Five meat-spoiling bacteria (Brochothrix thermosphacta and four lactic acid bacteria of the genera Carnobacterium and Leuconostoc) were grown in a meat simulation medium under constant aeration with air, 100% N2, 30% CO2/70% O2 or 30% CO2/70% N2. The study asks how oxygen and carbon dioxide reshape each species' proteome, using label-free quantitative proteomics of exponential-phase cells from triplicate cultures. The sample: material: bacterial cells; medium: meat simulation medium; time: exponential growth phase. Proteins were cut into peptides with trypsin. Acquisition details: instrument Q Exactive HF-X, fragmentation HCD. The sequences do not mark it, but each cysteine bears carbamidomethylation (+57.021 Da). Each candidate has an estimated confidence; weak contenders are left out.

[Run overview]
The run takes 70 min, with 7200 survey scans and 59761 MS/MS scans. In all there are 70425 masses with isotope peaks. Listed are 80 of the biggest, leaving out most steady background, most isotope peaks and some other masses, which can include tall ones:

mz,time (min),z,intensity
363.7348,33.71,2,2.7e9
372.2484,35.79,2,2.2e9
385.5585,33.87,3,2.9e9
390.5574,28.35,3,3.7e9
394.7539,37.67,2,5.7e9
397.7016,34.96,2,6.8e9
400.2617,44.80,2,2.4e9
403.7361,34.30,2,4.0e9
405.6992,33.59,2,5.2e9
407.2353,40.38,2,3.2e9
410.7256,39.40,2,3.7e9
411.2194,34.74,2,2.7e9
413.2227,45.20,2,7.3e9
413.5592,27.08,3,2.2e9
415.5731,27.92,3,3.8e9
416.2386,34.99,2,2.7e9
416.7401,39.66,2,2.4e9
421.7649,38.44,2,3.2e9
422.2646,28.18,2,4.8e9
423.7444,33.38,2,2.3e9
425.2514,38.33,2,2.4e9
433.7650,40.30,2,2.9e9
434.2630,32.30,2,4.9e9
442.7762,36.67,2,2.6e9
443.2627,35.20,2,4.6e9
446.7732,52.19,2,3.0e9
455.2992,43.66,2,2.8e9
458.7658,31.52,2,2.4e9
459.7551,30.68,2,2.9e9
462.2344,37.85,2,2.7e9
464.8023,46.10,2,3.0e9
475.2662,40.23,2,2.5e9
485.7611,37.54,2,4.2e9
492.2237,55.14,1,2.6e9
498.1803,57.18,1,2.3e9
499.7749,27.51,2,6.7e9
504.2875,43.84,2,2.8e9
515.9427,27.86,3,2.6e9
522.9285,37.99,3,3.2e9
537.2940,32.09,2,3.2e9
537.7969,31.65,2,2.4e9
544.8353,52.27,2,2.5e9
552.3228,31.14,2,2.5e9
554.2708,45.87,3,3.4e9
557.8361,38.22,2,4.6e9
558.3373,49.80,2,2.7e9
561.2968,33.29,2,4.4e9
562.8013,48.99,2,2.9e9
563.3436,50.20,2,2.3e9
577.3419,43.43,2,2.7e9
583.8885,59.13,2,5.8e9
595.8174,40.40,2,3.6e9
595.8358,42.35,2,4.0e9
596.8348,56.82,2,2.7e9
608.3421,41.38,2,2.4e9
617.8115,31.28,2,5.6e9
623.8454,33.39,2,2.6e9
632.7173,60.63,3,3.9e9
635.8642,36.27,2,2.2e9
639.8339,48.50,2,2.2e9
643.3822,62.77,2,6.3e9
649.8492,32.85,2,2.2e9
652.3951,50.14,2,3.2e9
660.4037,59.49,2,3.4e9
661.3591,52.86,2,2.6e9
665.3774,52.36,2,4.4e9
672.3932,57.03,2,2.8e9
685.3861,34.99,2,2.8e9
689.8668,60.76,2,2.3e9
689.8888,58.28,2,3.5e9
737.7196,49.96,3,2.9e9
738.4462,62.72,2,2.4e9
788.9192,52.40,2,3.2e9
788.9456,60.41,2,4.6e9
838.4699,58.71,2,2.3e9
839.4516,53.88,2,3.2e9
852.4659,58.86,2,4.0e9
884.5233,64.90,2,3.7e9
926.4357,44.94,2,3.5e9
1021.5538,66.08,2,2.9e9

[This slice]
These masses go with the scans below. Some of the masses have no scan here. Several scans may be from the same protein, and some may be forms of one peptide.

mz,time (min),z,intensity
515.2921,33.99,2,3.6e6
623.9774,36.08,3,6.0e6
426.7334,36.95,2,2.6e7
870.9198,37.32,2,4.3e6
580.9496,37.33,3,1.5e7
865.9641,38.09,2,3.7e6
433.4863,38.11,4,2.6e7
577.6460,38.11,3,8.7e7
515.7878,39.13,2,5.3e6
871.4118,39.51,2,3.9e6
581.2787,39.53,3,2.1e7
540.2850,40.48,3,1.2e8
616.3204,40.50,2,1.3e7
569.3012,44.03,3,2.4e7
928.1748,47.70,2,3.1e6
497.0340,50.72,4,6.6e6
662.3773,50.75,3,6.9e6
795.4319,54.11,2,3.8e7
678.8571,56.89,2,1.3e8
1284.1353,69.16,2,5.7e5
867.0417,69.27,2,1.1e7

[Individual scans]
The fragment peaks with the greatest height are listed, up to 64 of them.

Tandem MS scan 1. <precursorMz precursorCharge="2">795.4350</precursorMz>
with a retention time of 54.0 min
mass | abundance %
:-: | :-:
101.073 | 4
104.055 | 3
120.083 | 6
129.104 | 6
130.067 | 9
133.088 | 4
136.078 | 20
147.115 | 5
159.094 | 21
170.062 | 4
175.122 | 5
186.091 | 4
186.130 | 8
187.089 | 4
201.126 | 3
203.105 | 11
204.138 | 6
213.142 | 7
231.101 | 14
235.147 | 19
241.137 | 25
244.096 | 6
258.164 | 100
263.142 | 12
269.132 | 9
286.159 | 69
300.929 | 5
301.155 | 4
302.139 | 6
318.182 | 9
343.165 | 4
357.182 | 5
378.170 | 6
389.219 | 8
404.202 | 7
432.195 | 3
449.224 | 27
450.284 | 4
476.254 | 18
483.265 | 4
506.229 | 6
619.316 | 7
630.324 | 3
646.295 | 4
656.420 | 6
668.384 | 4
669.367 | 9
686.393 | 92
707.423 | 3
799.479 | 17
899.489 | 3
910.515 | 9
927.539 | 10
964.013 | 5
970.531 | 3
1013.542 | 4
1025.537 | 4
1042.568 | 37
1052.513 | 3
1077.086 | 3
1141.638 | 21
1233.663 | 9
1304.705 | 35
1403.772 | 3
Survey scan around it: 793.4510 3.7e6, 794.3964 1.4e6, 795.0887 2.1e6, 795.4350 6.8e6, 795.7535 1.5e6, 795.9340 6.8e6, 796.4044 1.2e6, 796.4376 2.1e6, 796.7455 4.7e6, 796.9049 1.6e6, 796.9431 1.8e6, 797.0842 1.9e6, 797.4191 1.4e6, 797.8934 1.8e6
Ranking:
1. WVYVDQLPLSANGK 99%
Peak assignments: 101.07: imm. Q, 129.10: y1-H2O, 136.08: imm. Y, 147.12: y1, 159.09: imm. W, 186.09: int AN, 201.13: int LS, 204.14: y2, 235.15: int VY-CO, 244.10: int DQ, 258.16: a2, 263.14: int VY, 286.16: b2, 301.16: y3-NH3, 318.18: y3, 343.17: int VDQ, 357.18: int DQL, 378.17: int YVD, 389.22: y4, 449.22: b3, 476.25: y5, 483.27: int PLSAN, 506.23: int YVDQ, 668.38: y7-H2O, 669.37: y7-NH3, 686.39: y7, 799.48: y8, 910.52: y9-NH3, 927.54: y9, 1025.54: y10-NH3, 1042.57: y10, 1141.64: y11, 1304.71: y12, 1403.77: y13

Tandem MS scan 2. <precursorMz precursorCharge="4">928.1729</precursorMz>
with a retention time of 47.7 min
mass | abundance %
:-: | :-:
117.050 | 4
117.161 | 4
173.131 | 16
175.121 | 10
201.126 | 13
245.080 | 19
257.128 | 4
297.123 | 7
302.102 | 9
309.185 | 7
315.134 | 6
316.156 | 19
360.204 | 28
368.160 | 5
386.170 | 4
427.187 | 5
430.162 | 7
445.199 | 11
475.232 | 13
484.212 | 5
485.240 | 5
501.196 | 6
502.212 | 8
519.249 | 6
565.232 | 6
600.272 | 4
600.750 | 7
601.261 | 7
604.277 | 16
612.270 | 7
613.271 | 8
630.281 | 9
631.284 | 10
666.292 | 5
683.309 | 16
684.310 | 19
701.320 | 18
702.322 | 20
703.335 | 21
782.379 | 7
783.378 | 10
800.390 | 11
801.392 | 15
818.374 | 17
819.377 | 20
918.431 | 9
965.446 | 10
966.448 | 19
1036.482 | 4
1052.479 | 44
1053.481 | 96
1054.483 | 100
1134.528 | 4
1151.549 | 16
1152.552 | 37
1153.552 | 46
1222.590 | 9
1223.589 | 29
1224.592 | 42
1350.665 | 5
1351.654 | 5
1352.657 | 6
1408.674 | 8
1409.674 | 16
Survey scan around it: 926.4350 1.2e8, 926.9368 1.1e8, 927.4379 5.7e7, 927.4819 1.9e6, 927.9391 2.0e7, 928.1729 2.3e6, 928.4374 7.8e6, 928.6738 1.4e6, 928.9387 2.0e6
Ranking: no confident match

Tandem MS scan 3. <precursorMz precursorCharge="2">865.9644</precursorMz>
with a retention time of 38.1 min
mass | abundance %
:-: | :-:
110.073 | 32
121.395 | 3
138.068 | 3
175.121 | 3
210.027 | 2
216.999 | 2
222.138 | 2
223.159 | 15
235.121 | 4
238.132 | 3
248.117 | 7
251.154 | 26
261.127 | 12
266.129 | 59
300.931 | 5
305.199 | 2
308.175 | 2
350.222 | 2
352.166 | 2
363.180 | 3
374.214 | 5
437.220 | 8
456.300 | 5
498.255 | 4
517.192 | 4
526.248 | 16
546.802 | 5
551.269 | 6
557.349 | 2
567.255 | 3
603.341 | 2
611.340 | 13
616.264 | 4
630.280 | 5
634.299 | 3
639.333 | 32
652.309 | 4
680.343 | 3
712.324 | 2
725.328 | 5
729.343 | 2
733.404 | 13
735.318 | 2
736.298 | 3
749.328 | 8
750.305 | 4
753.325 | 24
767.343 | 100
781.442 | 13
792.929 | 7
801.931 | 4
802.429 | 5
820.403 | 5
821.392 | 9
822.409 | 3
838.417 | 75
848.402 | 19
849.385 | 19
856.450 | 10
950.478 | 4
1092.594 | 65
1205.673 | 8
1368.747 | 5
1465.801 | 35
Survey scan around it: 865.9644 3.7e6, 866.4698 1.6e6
Ranking:
1. AGHPYIPVDSHTPLAR 99%
Peak assignments: 110.07: imm. H, 175.12: y1, 235.12: int HP, 238.13: a3, 248.12: b3-H2O, 261.13: int PY, 266.13: b3, 363.18: b4, 374.21: int PYI, 456.30: y4, 498.26: a5, 526.25: b5, 546.80: y10^2+, 557.35: y5, 603.34: y11^2+, 611.34: a6, 639.33: b6, 733.40: y13^2+, 781.44: y7, 792.93: y14-H2O^2+, 801.93: y14^2+, 802.43: y14^2+ 13C, 950.48: b9, 1092.59: y10, 1205.67: y11, 1368.75: y12, 1465.80: y13

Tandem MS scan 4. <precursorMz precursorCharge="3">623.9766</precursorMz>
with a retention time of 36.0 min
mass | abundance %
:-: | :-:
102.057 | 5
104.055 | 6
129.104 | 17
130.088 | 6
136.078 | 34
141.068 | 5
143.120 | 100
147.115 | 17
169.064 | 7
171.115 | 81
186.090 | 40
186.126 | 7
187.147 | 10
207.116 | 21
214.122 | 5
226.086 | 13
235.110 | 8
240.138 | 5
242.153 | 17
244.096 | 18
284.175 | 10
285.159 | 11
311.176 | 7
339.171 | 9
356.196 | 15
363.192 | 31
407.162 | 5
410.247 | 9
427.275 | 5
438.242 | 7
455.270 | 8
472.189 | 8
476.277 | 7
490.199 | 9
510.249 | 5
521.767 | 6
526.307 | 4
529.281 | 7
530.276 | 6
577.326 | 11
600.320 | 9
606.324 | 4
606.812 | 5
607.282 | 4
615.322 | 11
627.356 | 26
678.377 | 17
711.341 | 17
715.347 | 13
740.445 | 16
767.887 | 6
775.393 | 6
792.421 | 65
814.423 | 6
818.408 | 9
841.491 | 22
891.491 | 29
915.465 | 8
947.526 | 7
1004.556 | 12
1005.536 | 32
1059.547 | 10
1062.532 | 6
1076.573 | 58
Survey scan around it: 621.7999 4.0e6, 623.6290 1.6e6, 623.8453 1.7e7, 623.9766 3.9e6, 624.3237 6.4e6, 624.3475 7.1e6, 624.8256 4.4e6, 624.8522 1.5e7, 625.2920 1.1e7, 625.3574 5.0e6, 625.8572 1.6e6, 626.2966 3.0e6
Ranking:
1. AYTIN[Deamidated]GESHSYEELKK 60%
Peak assignments: 102.06: imm. E, 129.10: y1-H2O, 130.09: y1-NH3, 136.08: imm. Y, 147.12: y1, 207.12: a2, 235.11: b2, 711.34: y12^2+, 767.89: y13^2+, 792.42: y6-NH3, 818.41: y14^2+

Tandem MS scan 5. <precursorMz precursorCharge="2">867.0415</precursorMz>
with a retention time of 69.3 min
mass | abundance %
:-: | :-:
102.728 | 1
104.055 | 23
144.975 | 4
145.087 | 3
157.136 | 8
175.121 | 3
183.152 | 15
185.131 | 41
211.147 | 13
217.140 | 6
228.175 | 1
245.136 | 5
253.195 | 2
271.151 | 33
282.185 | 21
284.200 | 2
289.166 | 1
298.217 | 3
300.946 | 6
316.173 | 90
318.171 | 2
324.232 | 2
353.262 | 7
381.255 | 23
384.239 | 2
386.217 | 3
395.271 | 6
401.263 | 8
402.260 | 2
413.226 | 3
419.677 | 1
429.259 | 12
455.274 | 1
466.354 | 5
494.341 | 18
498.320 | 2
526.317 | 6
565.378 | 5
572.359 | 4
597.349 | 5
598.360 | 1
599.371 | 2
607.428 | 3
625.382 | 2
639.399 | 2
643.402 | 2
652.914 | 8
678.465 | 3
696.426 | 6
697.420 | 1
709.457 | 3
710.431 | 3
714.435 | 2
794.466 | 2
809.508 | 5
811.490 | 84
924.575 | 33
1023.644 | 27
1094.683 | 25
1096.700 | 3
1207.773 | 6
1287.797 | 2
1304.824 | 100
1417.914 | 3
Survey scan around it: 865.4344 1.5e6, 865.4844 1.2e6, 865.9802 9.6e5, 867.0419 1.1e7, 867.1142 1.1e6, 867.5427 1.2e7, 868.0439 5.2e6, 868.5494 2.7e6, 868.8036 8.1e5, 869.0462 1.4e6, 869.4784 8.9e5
Ranking:
1. ALMLPIAVLPAAGLLNR 99%
Peak assignments: 104.06: imm. M, 157.14: a2, 175.12: y1, 183.15: int LP-CO, 185.13: b2, 211.15: int LP, 217.14: int LM-CO, 245.14: int LM, 282.19: int PIA, 284.20: int IAV, 289.17: y2, 316.17: b3, 324.23: int LPI, 381.26: int PIAV, 384.24: y3-H2O, 395.27: int LPIA, 401.26: a4, 429.26: b4, 455.27: int LMLP, 494.34: int PIAVL, 498.32: a5, 526.32: b5, 572.36: y5, 639.40: b6, 643.40: y6, 652.91: y13^2+, 709.46: y14^2+, 710.43: b7, 714.44: y7, 794.47: y8-NH3, 809.51: b8, 811.49: y8, 924.58: y9, 1023.64: y10, 1094.68: y11, 1207.77: y12, 1287.80: y13-NH3, 1304.82: y13, 1417.91: y14

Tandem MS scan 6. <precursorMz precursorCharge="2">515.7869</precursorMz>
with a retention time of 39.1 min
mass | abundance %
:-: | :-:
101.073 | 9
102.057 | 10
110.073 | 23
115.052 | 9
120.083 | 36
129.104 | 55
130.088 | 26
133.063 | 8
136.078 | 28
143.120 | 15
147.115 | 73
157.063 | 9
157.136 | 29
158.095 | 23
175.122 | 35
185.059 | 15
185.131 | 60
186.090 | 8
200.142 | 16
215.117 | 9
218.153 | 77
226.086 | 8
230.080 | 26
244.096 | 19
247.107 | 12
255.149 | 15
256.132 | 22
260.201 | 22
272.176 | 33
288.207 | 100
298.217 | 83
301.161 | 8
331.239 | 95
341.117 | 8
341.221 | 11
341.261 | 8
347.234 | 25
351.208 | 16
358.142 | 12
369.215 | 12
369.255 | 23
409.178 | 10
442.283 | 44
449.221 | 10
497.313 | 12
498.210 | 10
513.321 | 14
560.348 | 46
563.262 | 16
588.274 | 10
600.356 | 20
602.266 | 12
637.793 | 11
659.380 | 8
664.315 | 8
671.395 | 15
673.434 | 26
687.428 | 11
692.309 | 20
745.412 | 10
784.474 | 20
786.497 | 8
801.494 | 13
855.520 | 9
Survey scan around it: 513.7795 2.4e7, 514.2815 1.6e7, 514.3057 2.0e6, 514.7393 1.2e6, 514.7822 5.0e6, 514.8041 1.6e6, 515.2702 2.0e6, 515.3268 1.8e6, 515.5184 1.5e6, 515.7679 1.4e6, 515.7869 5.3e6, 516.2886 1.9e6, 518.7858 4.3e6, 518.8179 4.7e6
Ranking:
1. NN[Deamidated]QLTQAIK 75%
2. N[Deamidated]NQLTQAIK 20%
Same sequence; the site is what is uncertain.
Peak assignments, taking the likeliest candidate: 101.07: imm. Q, 129.10: y1-H2O, 130.09: y1-NH3, 147.12: y1, 230.08: b2, 260.20: y2, 331.24: y3, 341.12: b3-NH3, 358.14: b3, 560.35: y5, 673.43: y6, 784.47: y7-NH3, 801.49: y7

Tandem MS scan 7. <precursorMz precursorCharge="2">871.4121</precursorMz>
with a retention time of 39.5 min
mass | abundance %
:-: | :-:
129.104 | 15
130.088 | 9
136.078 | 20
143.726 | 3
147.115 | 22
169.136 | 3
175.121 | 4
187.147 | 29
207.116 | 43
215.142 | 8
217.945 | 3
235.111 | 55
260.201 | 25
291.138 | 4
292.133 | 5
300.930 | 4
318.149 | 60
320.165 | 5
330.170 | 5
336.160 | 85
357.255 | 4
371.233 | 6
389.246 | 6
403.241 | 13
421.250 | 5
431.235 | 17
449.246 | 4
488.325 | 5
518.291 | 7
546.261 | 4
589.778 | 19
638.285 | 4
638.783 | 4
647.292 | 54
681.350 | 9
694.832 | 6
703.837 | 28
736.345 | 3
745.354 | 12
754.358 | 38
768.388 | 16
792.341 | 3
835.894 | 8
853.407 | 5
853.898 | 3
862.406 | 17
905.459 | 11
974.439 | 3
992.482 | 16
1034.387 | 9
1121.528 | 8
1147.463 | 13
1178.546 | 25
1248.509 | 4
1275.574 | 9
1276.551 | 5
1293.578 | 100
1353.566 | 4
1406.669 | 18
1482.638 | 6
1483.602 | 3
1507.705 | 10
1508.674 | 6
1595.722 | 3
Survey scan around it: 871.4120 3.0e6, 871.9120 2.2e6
Ranking:
1. AYTIN[Deamidated]GESHSYEELK 99%
Peak assignments: 129.10: y1-H2O, 130.09: y1-NH3, 136.08: imm. Y, 147.12: y1, 187.15: int TI-CO, 207.12: a2, 215.14: int TI, 235.11: b2, 260.20: y2, 318.15: b3-H2O, 330.17: int TIN[Deamidated], 336.16: b3, 371.23: y3-H2O, 389.25: y3, 421.25: a4, 431.24: b4-H2O, 449.25: b4, 518.29: y4, 546.26: b5-H2O, 589.78: y10^2+, 638.29: y11-H2O^2+, 638.78: y11-NH3^2+, 647.29: y11^2+, 681.35: y5, 694.83: y12-H2O^2+, 703.84: y12^2+, 745.35: y13-H2O^2+, 754.36: y13^2+, 768.39: y6, 835.89: y14^2+, 862.41: precursor-H2O^2+, 974.44: b9, 992.48: y8, 1121.53: y9, 1178.55: y10, 1275.57: y11-H2O, 1276.55: y11-NH3, 1293.58: y11, 1353.57: b12, 1406.67: y12, 1507.71: y13, 1595.72: b14

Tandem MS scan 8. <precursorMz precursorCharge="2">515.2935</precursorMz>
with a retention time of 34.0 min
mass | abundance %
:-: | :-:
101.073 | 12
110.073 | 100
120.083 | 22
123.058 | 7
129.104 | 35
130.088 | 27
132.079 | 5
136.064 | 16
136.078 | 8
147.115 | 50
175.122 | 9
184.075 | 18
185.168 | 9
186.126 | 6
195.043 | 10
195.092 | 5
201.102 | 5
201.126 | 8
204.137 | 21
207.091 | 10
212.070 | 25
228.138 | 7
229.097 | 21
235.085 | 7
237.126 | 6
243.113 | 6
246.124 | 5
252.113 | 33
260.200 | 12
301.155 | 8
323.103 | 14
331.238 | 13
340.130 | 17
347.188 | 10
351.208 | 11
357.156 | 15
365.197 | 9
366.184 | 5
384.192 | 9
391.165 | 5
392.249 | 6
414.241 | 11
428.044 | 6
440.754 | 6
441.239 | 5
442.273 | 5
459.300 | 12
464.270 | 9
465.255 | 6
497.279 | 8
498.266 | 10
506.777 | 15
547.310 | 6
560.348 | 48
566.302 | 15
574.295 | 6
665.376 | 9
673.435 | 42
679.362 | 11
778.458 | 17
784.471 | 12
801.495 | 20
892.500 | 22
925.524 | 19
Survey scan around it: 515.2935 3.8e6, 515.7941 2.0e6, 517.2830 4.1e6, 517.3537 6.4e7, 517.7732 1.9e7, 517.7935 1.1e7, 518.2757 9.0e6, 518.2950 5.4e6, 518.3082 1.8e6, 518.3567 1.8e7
Ranking:
1. NNQLTQAIK 99%
Peak assignments: 101.07: imm. Q, 129.10: y1-H2O, 130.09: y1-NH3, 147.12: y1, 201.10: a2, 212.07: b2-NH3, 229.10: b2, 260.20: y2, 301.16: int TQA, 331.24: y3, 340.13: b3-NH3, 357.16: b3, 392.25: y7-H2O^2+, 414.24: int LTQA, 442.27: y4-NH3, 459.30: y4, 506.78: precursor-NH3^2+, 560.35: y5, 673.44: y6, 784.47: y7-NH3, 801.50: y7

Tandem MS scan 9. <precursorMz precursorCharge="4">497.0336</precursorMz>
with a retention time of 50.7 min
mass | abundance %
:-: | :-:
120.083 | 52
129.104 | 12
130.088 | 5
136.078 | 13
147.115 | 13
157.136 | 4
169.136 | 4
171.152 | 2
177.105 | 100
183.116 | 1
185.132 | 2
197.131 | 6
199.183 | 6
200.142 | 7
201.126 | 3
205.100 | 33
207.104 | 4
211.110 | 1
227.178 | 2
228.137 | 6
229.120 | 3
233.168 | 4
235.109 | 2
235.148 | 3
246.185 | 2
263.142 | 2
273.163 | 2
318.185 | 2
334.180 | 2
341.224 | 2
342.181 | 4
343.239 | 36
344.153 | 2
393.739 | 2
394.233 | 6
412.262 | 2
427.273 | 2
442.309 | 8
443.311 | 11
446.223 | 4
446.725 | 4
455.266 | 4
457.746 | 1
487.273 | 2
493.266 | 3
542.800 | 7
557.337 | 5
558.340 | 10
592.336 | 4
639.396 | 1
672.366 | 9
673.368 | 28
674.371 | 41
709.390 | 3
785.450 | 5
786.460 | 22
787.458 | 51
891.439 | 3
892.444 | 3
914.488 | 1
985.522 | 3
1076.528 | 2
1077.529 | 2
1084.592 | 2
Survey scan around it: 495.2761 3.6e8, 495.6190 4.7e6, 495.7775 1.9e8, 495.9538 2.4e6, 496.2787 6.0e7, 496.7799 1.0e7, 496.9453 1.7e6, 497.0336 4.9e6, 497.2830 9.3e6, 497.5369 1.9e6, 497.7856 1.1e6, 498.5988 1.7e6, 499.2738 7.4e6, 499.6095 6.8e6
Ranking:
1. VQNLIAYVVAKPHEFEK 99%
Peak assignments: 120.08: imm. F, 129.10: y1-H2O, 130.09: y1-NH3, 136.08: imm. Y, 147.12: y1, 200.14: a2, 211.11: b2-NH3, 228.14: b2, 334.18: int AYV, 341.22: int NLI, 342.18: b3, 412.26: int NLIA, 427.27: a4, 455.27: b4, 457.75: y7^2+, 493.27: y8^2+, 542.80: y9^2+, 592.34: y10^2+, 639.40: b6, 709.39: y12^2+, 914.49: y7, 985.52: y8, 1084.59: y9

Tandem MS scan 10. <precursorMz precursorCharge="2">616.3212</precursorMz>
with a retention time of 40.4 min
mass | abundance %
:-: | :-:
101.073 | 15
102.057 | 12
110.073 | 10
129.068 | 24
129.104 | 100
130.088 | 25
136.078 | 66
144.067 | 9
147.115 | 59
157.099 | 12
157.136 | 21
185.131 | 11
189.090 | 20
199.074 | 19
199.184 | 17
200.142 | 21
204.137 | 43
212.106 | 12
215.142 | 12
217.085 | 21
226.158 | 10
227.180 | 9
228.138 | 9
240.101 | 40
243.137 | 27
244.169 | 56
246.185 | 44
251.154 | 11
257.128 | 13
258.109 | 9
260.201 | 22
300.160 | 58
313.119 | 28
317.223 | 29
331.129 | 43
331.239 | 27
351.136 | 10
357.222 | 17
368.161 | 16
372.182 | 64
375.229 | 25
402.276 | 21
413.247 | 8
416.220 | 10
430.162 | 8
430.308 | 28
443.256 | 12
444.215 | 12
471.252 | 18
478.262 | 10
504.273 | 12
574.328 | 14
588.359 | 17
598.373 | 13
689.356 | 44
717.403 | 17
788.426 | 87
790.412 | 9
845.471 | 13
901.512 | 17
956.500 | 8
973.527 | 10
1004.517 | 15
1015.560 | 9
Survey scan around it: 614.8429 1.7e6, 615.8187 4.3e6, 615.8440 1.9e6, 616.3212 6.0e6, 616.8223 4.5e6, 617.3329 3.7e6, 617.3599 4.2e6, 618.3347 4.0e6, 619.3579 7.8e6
Ranking:
1. DTNIVDQDALK 99%
Peak assignments: 101.07: imm. Q, 129.10: y1-H2O, 130.09: y1-NH3, 147.12: y1, 189.09: a2, 199.07: b2-H2O, 217.09: b2, 260.20: y2, 300.16: int DAL, 313.12: b3-H2O, 331.13: b3, 331.24: y3, 416.22: a4, 430.16: int DQDA, 444.22: b4, 574.33: y5, 689.36: y6, 788.43: y7, 901.51: y8, 1015.56: y9

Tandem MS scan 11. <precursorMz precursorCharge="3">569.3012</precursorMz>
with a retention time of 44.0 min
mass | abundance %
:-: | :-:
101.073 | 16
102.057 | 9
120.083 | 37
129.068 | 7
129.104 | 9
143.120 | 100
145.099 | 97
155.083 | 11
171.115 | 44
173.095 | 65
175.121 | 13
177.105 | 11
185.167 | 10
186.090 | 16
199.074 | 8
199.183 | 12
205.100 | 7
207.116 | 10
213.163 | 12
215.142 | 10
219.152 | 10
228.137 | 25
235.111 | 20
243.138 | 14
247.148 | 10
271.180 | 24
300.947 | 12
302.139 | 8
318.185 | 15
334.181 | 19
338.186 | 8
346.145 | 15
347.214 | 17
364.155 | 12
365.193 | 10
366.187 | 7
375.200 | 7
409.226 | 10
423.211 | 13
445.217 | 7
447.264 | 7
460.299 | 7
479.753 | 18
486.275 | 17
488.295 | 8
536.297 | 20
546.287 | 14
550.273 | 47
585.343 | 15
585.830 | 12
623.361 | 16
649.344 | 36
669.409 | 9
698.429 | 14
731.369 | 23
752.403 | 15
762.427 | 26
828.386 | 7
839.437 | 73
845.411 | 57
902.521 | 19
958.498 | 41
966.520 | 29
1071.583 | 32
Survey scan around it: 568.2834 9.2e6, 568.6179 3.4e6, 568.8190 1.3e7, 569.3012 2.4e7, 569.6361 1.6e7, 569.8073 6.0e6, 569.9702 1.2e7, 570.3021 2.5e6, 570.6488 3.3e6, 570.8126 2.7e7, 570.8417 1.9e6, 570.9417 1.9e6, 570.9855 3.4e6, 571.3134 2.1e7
Ranking:
1. TAESFVLINGQHAYR 99%
Peak assignments: 101.07: imm. Q, 102.06: imm. E, 120.08: imm. F, 145.10: a2, 155.08: b2-H2O, 173.10: b2, 175.12: y1, 302.14: b3, 334.18: int SFV, 338.19: y2, 346.15: int ESF-H2O, 364.16: int ESF, 366.19: y6^2+, 409.23: y3, 423.21: y7^2+, 447.26: int SFVL, 479.75: y8^2+, 536.30: y9^2+, 546.29: y4, 585.83: y10^2+, 649.34: b12^2+, 731.37: y6, 828.39: y7-NH3, 845.41: y7, 958.50: y8, 1071.58: y9
Likely co-fragmented peptide: AVGFLVGQAM[Oxidation]K, charge 2, m/z 568.82; its peaks: 171.12: b2, 228.14: b3, 365.19: y3, 488.30: b5, 550.27: y5, 762.43: y7, 966.52: y9

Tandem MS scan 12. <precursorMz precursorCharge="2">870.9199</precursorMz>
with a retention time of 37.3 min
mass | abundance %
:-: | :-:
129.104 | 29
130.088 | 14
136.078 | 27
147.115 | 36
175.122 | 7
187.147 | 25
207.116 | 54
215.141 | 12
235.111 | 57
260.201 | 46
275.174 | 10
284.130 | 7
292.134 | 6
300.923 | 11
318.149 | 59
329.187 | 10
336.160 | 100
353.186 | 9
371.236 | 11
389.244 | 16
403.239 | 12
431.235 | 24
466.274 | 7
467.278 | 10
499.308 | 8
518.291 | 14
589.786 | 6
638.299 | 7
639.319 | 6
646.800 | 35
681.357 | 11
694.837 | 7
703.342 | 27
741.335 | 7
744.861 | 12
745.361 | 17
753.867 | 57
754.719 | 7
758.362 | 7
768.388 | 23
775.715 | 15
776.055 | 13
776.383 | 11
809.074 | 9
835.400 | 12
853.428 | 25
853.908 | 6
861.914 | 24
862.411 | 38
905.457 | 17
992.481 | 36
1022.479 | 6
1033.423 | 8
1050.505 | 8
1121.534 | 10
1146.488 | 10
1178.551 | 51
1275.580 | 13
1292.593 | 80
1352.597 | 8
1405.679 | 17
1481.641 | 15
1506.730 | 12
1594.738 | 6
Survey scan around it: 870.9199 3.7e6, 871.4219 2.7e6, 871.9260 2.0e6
Against scan 7, the neutral mass is about 0.98 Da lighter. Recurring here: that scan's y2, y3, y4, y5, y6, y8, y9 and y10. Shifted by that mass, divided by the ion's charge: scan 7's b12 to 1352.60, b14 to 1594.74, y11 to 1292.59, y11^2+ to 646.80, y12 to 1405.68.
Ranking:
1. AYTINGESHSYEELK 99%
Peak assignments: 129.10: y1-H2O, 130.09: y1-NH3, 136.08: imm. Y, 147.12: y1, 187.15: int TI-CO, 207.12: a2, 215.14: int TI, 235.11: b2, 260.20: y2, 318.15: b3-H2O, 329.19: int TIN, 336.16: b3, 371.24: y3-H2O, 389.24: y3, 431.24: b4-H2O, 518.29: y4, 646.80: y11^2+, 681.36: y5, 694.84: y12-NH3^2+, 703.34: y12^2+, 744.86: y13-H2O^2+, 745.36: y13-NH3^2+, 753.87: y13^2+, 768.39: y6, 835.40: y14^2+, 861.91: precursor-H2O^2+, 862.41: precursor-NH3^2+, 905.46: y7, 992.48: y8, 1121.53: y9, 1178.55: y10, 1292.59: y11, 1352.60: b12, 1405.68: y12, 1481.64: b13, 1506.73: y13, 1594.74: b14

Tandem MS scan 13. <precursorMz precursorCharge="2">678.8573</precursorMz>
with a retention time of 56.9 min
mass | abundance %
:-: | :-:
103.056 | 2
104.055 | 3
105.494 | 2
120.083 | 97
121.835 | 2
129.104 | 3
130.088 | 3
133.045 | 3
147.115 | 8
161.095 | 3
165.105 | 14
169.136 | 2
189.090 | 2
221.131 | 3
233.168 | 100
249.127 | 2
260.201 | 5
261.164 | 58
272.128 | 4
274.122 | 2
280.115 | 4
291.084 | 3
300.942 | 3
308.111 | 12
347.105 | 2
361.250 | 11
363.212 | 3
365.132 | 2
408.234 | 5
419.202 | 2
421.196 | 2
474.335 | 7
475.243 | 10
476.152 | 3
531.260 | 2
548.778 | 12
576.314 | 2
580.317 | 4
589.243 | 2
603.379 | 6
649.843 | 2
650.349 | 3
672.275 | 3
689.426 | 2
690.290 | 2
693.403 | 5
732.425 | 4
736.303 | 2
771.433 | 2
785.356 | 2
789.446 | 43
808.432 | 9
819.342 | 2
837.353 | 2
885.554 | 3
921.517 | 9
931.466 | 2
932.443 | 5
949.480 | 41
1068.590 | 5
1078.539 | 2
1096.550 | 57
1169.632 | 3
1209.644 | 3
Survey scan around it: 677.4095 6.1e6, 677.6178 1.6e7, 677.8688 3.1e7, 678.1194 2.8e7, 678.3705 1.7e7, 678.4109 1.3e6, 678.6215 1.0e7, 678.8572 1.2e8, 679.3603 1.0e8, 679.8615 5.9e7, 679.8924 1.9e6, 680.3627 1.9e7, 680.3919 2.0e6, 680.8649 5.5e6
Ranking:
1. FLFCGEELTLK 99%
Peak assignments: 120.08: imm. F, 129.10: y1-H2O, 130.09: y1-NH3, 133.05: imm. C(cam), 147.12: y1, 233.17: a2, 260.20: y2, 261.16: b2, 280.12: int FC-CO, 308.11: int FC, 347.11: int CGE, 361.25: y3, 365.13: int FCG, 408.23: b3, 421.20: int LFC, 474.34: y4, 475.24: y8^2+, 476.15: int CGEE, 548.78: y9^2+, 603.38: y5, 732.43: y6, 771.43: y7-H2O, 789.45: y7, 931.47: y8-H2O, 949.48: y8, 1078.54: y9-H2O, 1096.55: y9, 1209.64: y10
Likely co-fragmented peptide: TSTFLDIYIER, charge 2, m/z 679.36; its peaks: 189.09: b2, 580.32: y4, 693.40: y5, 808.43: y6, 921.52: y7, 1068.59: y8, 1169.63: y9

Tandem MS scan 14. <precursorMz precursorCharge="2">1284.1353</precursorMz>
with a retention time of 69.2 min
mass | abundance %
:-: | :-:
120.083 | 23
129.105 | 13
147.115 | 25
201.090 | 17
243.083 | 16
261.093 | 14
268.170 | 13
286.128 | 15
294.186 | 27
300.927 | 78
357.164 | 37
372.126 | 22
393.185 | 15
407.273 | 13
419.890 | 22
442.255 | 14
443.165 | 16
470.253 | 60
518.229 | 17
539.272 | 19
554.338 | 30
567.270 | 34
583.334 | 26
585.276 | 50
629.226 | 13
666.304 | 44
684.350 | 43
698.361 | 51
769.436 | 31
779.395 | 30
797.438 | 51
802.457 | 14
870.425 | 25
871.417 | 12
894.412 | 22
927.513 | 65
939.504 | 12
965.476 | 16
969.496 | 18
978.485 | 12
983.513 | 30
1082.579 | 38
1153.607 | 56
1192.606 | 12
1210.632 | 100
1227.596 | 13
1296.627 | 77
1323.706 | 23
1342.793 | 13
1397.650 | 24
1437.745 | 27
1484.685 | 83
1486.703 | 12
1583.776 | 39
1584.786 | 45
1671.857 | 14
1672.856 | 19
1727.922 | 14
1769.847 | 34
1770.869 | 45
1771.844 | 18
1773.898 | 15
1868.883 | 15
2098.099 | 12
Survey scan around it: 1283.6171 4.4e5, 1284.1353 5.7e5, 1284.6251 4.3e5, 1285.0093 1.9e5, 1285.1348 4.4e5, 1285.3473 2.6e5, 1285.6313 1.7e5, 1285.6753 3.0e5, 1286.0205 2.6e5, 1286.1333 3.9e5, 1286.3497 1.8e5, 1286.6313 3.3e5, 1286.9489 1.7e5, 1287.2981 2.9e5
Ranking:
1. LPGMALDVWVSTPSFADICLMDK via the M+1 peak 99%
Peak assignments: 120.08: imm. F, 129.11: y1-H2O, 147.12: y1, 268.17: b3, 286.13: int PGM, 357.16: int PGMA, 393.19: y3, 442.26: a5, 470.25: b5, 518.23: int PSFAD, 583.33: b6, 585.28: int PGMALD, 666.30: y5, 698.36: b7, 769.44: a8, 779.40: y6, 797.44: b8, 894.41: y7, 965.48: b9-H2O, 983.51: b9, 1082.58: b10, 1296.63: y11, 1397.65: y12, 1484.69: y13, 1583.78: y14, 1584.79: y14 13C, 1672.86: b16, 1769.85: y15, 1868.88: y16

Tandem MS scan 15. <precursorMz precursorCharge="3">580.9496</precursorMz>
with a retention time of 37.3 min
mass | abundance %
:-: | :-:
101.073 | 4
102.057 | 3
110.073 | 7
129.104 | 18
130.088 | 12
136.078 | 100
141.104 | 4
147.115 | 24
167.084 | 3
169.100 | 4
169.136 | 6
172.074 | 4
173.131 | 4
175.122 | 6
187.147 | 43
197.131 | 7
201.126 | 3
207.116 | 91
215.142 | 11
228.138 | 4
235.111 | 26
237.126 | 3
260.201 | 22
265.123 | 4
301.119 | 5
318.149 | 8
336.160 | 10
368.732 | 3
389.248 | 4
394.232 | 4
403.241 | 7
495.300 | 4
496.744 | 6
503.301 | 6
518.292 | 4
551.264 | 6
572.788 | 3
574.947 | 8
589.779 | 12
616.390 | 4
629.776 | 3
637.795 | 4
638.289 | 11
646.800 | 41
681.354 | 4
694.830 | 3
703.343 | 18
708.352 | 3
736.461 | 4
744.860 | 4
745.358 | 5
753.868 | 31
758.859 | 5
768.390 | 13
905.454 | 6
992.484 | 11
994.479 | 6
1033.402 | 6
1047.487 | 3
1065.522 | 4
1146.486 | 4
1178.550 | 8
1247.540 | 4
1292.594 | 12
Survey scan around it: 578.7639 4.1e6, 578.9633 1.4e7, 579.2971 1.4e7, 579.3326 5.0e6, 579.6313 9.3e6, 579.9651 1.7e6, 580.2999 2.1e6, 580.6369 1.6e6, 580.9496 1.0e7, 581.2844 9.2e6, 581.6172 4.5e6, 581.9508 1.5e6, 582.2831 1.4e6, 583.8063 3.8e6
The same neutral mass as scan 12, in a different charge state and at about the same time. The peaks in common include that scan's y6, y7, y8, y10, y11, y11^2+, y12^2+ and y13^2+.
Ranking:
1. AYTINGESHSYEELK 99%
Peak assignments: 102.06: imm. E, 110.07: imm. H, 129.10: y1-H2O, 130.09: y1-NH3, 136.08: imm. Y, 147.12: y1, 172.07: int NG, 187.15: int TI-CO, 197.13: int TI-H2O, 207.12: a2, 215.14: int TI, 228.14: int IN, 235.11: b2, 237.13: int YT-CO, 260.20: y2, 265.12: int YT, 301.12: int NGE, 318.15: b3-H2O, 336.16: b3, 389.25: y3, 496.74: y8^2+, 518.29: y4, 574.95: precursor-H2O^3+, 589.78: y10^2+, 637.80: y11-H2O^2+, 638.29: y11-NH3^2+, 646.80: y11^2+, 681.35: y5, 694.83: y12-NH3^2+, 703.34: y12^2+, 744.86: y13-H2O^2+, 745.36: y13-NH3^2+, 753.87: y13^2+, 768.39: y6, 905.45: y7, 992.48: y8, 1178.55: y10, 1292.59: y11

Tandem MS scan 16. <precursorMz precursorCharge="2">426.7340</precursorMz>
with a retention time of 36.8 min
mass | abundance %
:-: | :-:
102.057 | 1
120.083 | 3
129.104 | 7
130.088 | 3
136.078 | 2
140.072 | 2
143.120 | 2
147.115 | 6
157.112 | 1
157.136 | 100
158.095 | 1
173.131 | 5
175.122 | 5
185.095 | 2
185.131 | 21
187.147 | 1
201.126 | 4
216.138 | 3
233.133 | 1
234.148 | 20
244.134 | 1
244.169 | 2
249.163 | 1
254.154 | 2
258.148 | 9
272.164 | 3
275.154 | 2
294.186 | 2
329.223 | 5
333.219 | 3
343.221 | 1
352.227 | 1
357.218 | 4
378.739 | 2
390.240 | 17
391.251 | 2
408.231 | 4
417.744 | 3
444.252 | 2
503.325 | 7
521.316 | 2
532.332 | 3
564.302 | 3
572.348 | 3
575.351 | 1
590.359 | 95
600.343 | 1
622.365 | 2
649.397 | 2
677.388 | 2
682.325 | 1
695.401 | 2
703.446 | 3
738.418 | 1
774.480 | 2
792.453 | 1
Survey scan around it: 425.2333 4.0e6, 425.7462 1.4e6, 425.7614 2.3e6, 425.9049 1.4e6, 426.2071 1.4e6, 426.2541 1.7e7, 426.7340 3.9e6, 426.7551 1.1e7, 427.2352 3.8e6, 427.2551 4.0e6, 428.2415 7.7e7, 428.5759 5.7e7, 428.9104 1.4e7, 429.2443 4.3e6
Ranking:
1. ETTLNFK 90%
Peak assignments: 102.06: a1, 120.08: imm. F, 129.10: y1-H2O, 130.09: y1-NH3, 147.12: y1, 294.19: y2, 408.23: y3, 521.32: y4, 622.37: y5

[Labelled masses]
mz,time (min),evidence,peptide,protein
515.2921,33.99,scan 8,NNQLTQAIK,dltA
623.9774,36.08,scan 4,AYTIN[Deamidated]GESHSYEELKK (uncertain),"dltA, if the peptide is right"
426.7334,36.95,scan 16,ETTLNFK,dltA
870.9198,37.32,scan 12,AYTINGESHSYEELK,dltA
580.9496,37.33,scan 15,AYTINGESHSYEELK,dltA
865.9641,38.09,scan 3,AGHPYIPVDSHTPLAR,dltA
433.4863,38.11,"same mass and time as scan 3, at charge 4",AGHPYIPVDSHTPLAR,dltA
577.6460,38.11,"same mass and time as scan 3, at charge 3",AGHPYIPVDSHTPLAR,dltA
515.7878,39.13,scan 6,NN[Deamidated]QLTQAIK (site uncertain),dltA
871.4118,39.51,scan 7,AYTIN[Deamidated]GESHSYEELK,dltA
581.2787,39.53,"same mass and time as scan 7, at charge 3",AYTIN[Deamidated]GESHSYEELK,dltA
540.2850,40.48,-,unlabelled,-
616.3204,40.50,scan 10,DTNIVDQDALK,nagP
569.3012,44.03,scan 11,TAESFVLINGQHAYR,dltA
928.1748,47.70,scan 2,unlabelled,-
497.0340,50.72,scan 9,VQNLIAYVVAKPHEFEK,dltA
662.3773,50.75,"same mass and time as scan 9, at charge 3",VQNLIAYVVAKPHEFEK,dltA
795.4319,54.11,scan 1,WVYVDQLPLSANGK,dltA
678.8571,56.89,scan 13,FLFCGEELTLK,dltA
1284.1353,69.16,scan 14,LPGMALDVWVSTPSFADICLMDK via the M+1 peak,dltA
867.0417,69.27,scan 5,ALMLPIAVLPAAGLLNR,nagP

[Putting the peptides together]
- Scans 1, 3, 6, 7, 8, 9, 11, 12, 13, 14, 15 and 16: 9 peptides of D-alanine--D-alanyl carrier protein ligase (dltA, A0A1D2LZF9). These scans cover residues 19-33, 75-90, 220-226, 232-254, 267-277, 367-381, 439-464 and 480-493 of its 505 residues. Scan 4 may belong here too.
- Scans 5 and 10: 2 peptides of Phosphotransferase system (PTS) N-acetylglucosamine-specific enzyme IICB component (nagP, A0A2X0QM51). These scans cover residues 11-27 and 420-430 of its 466 residues.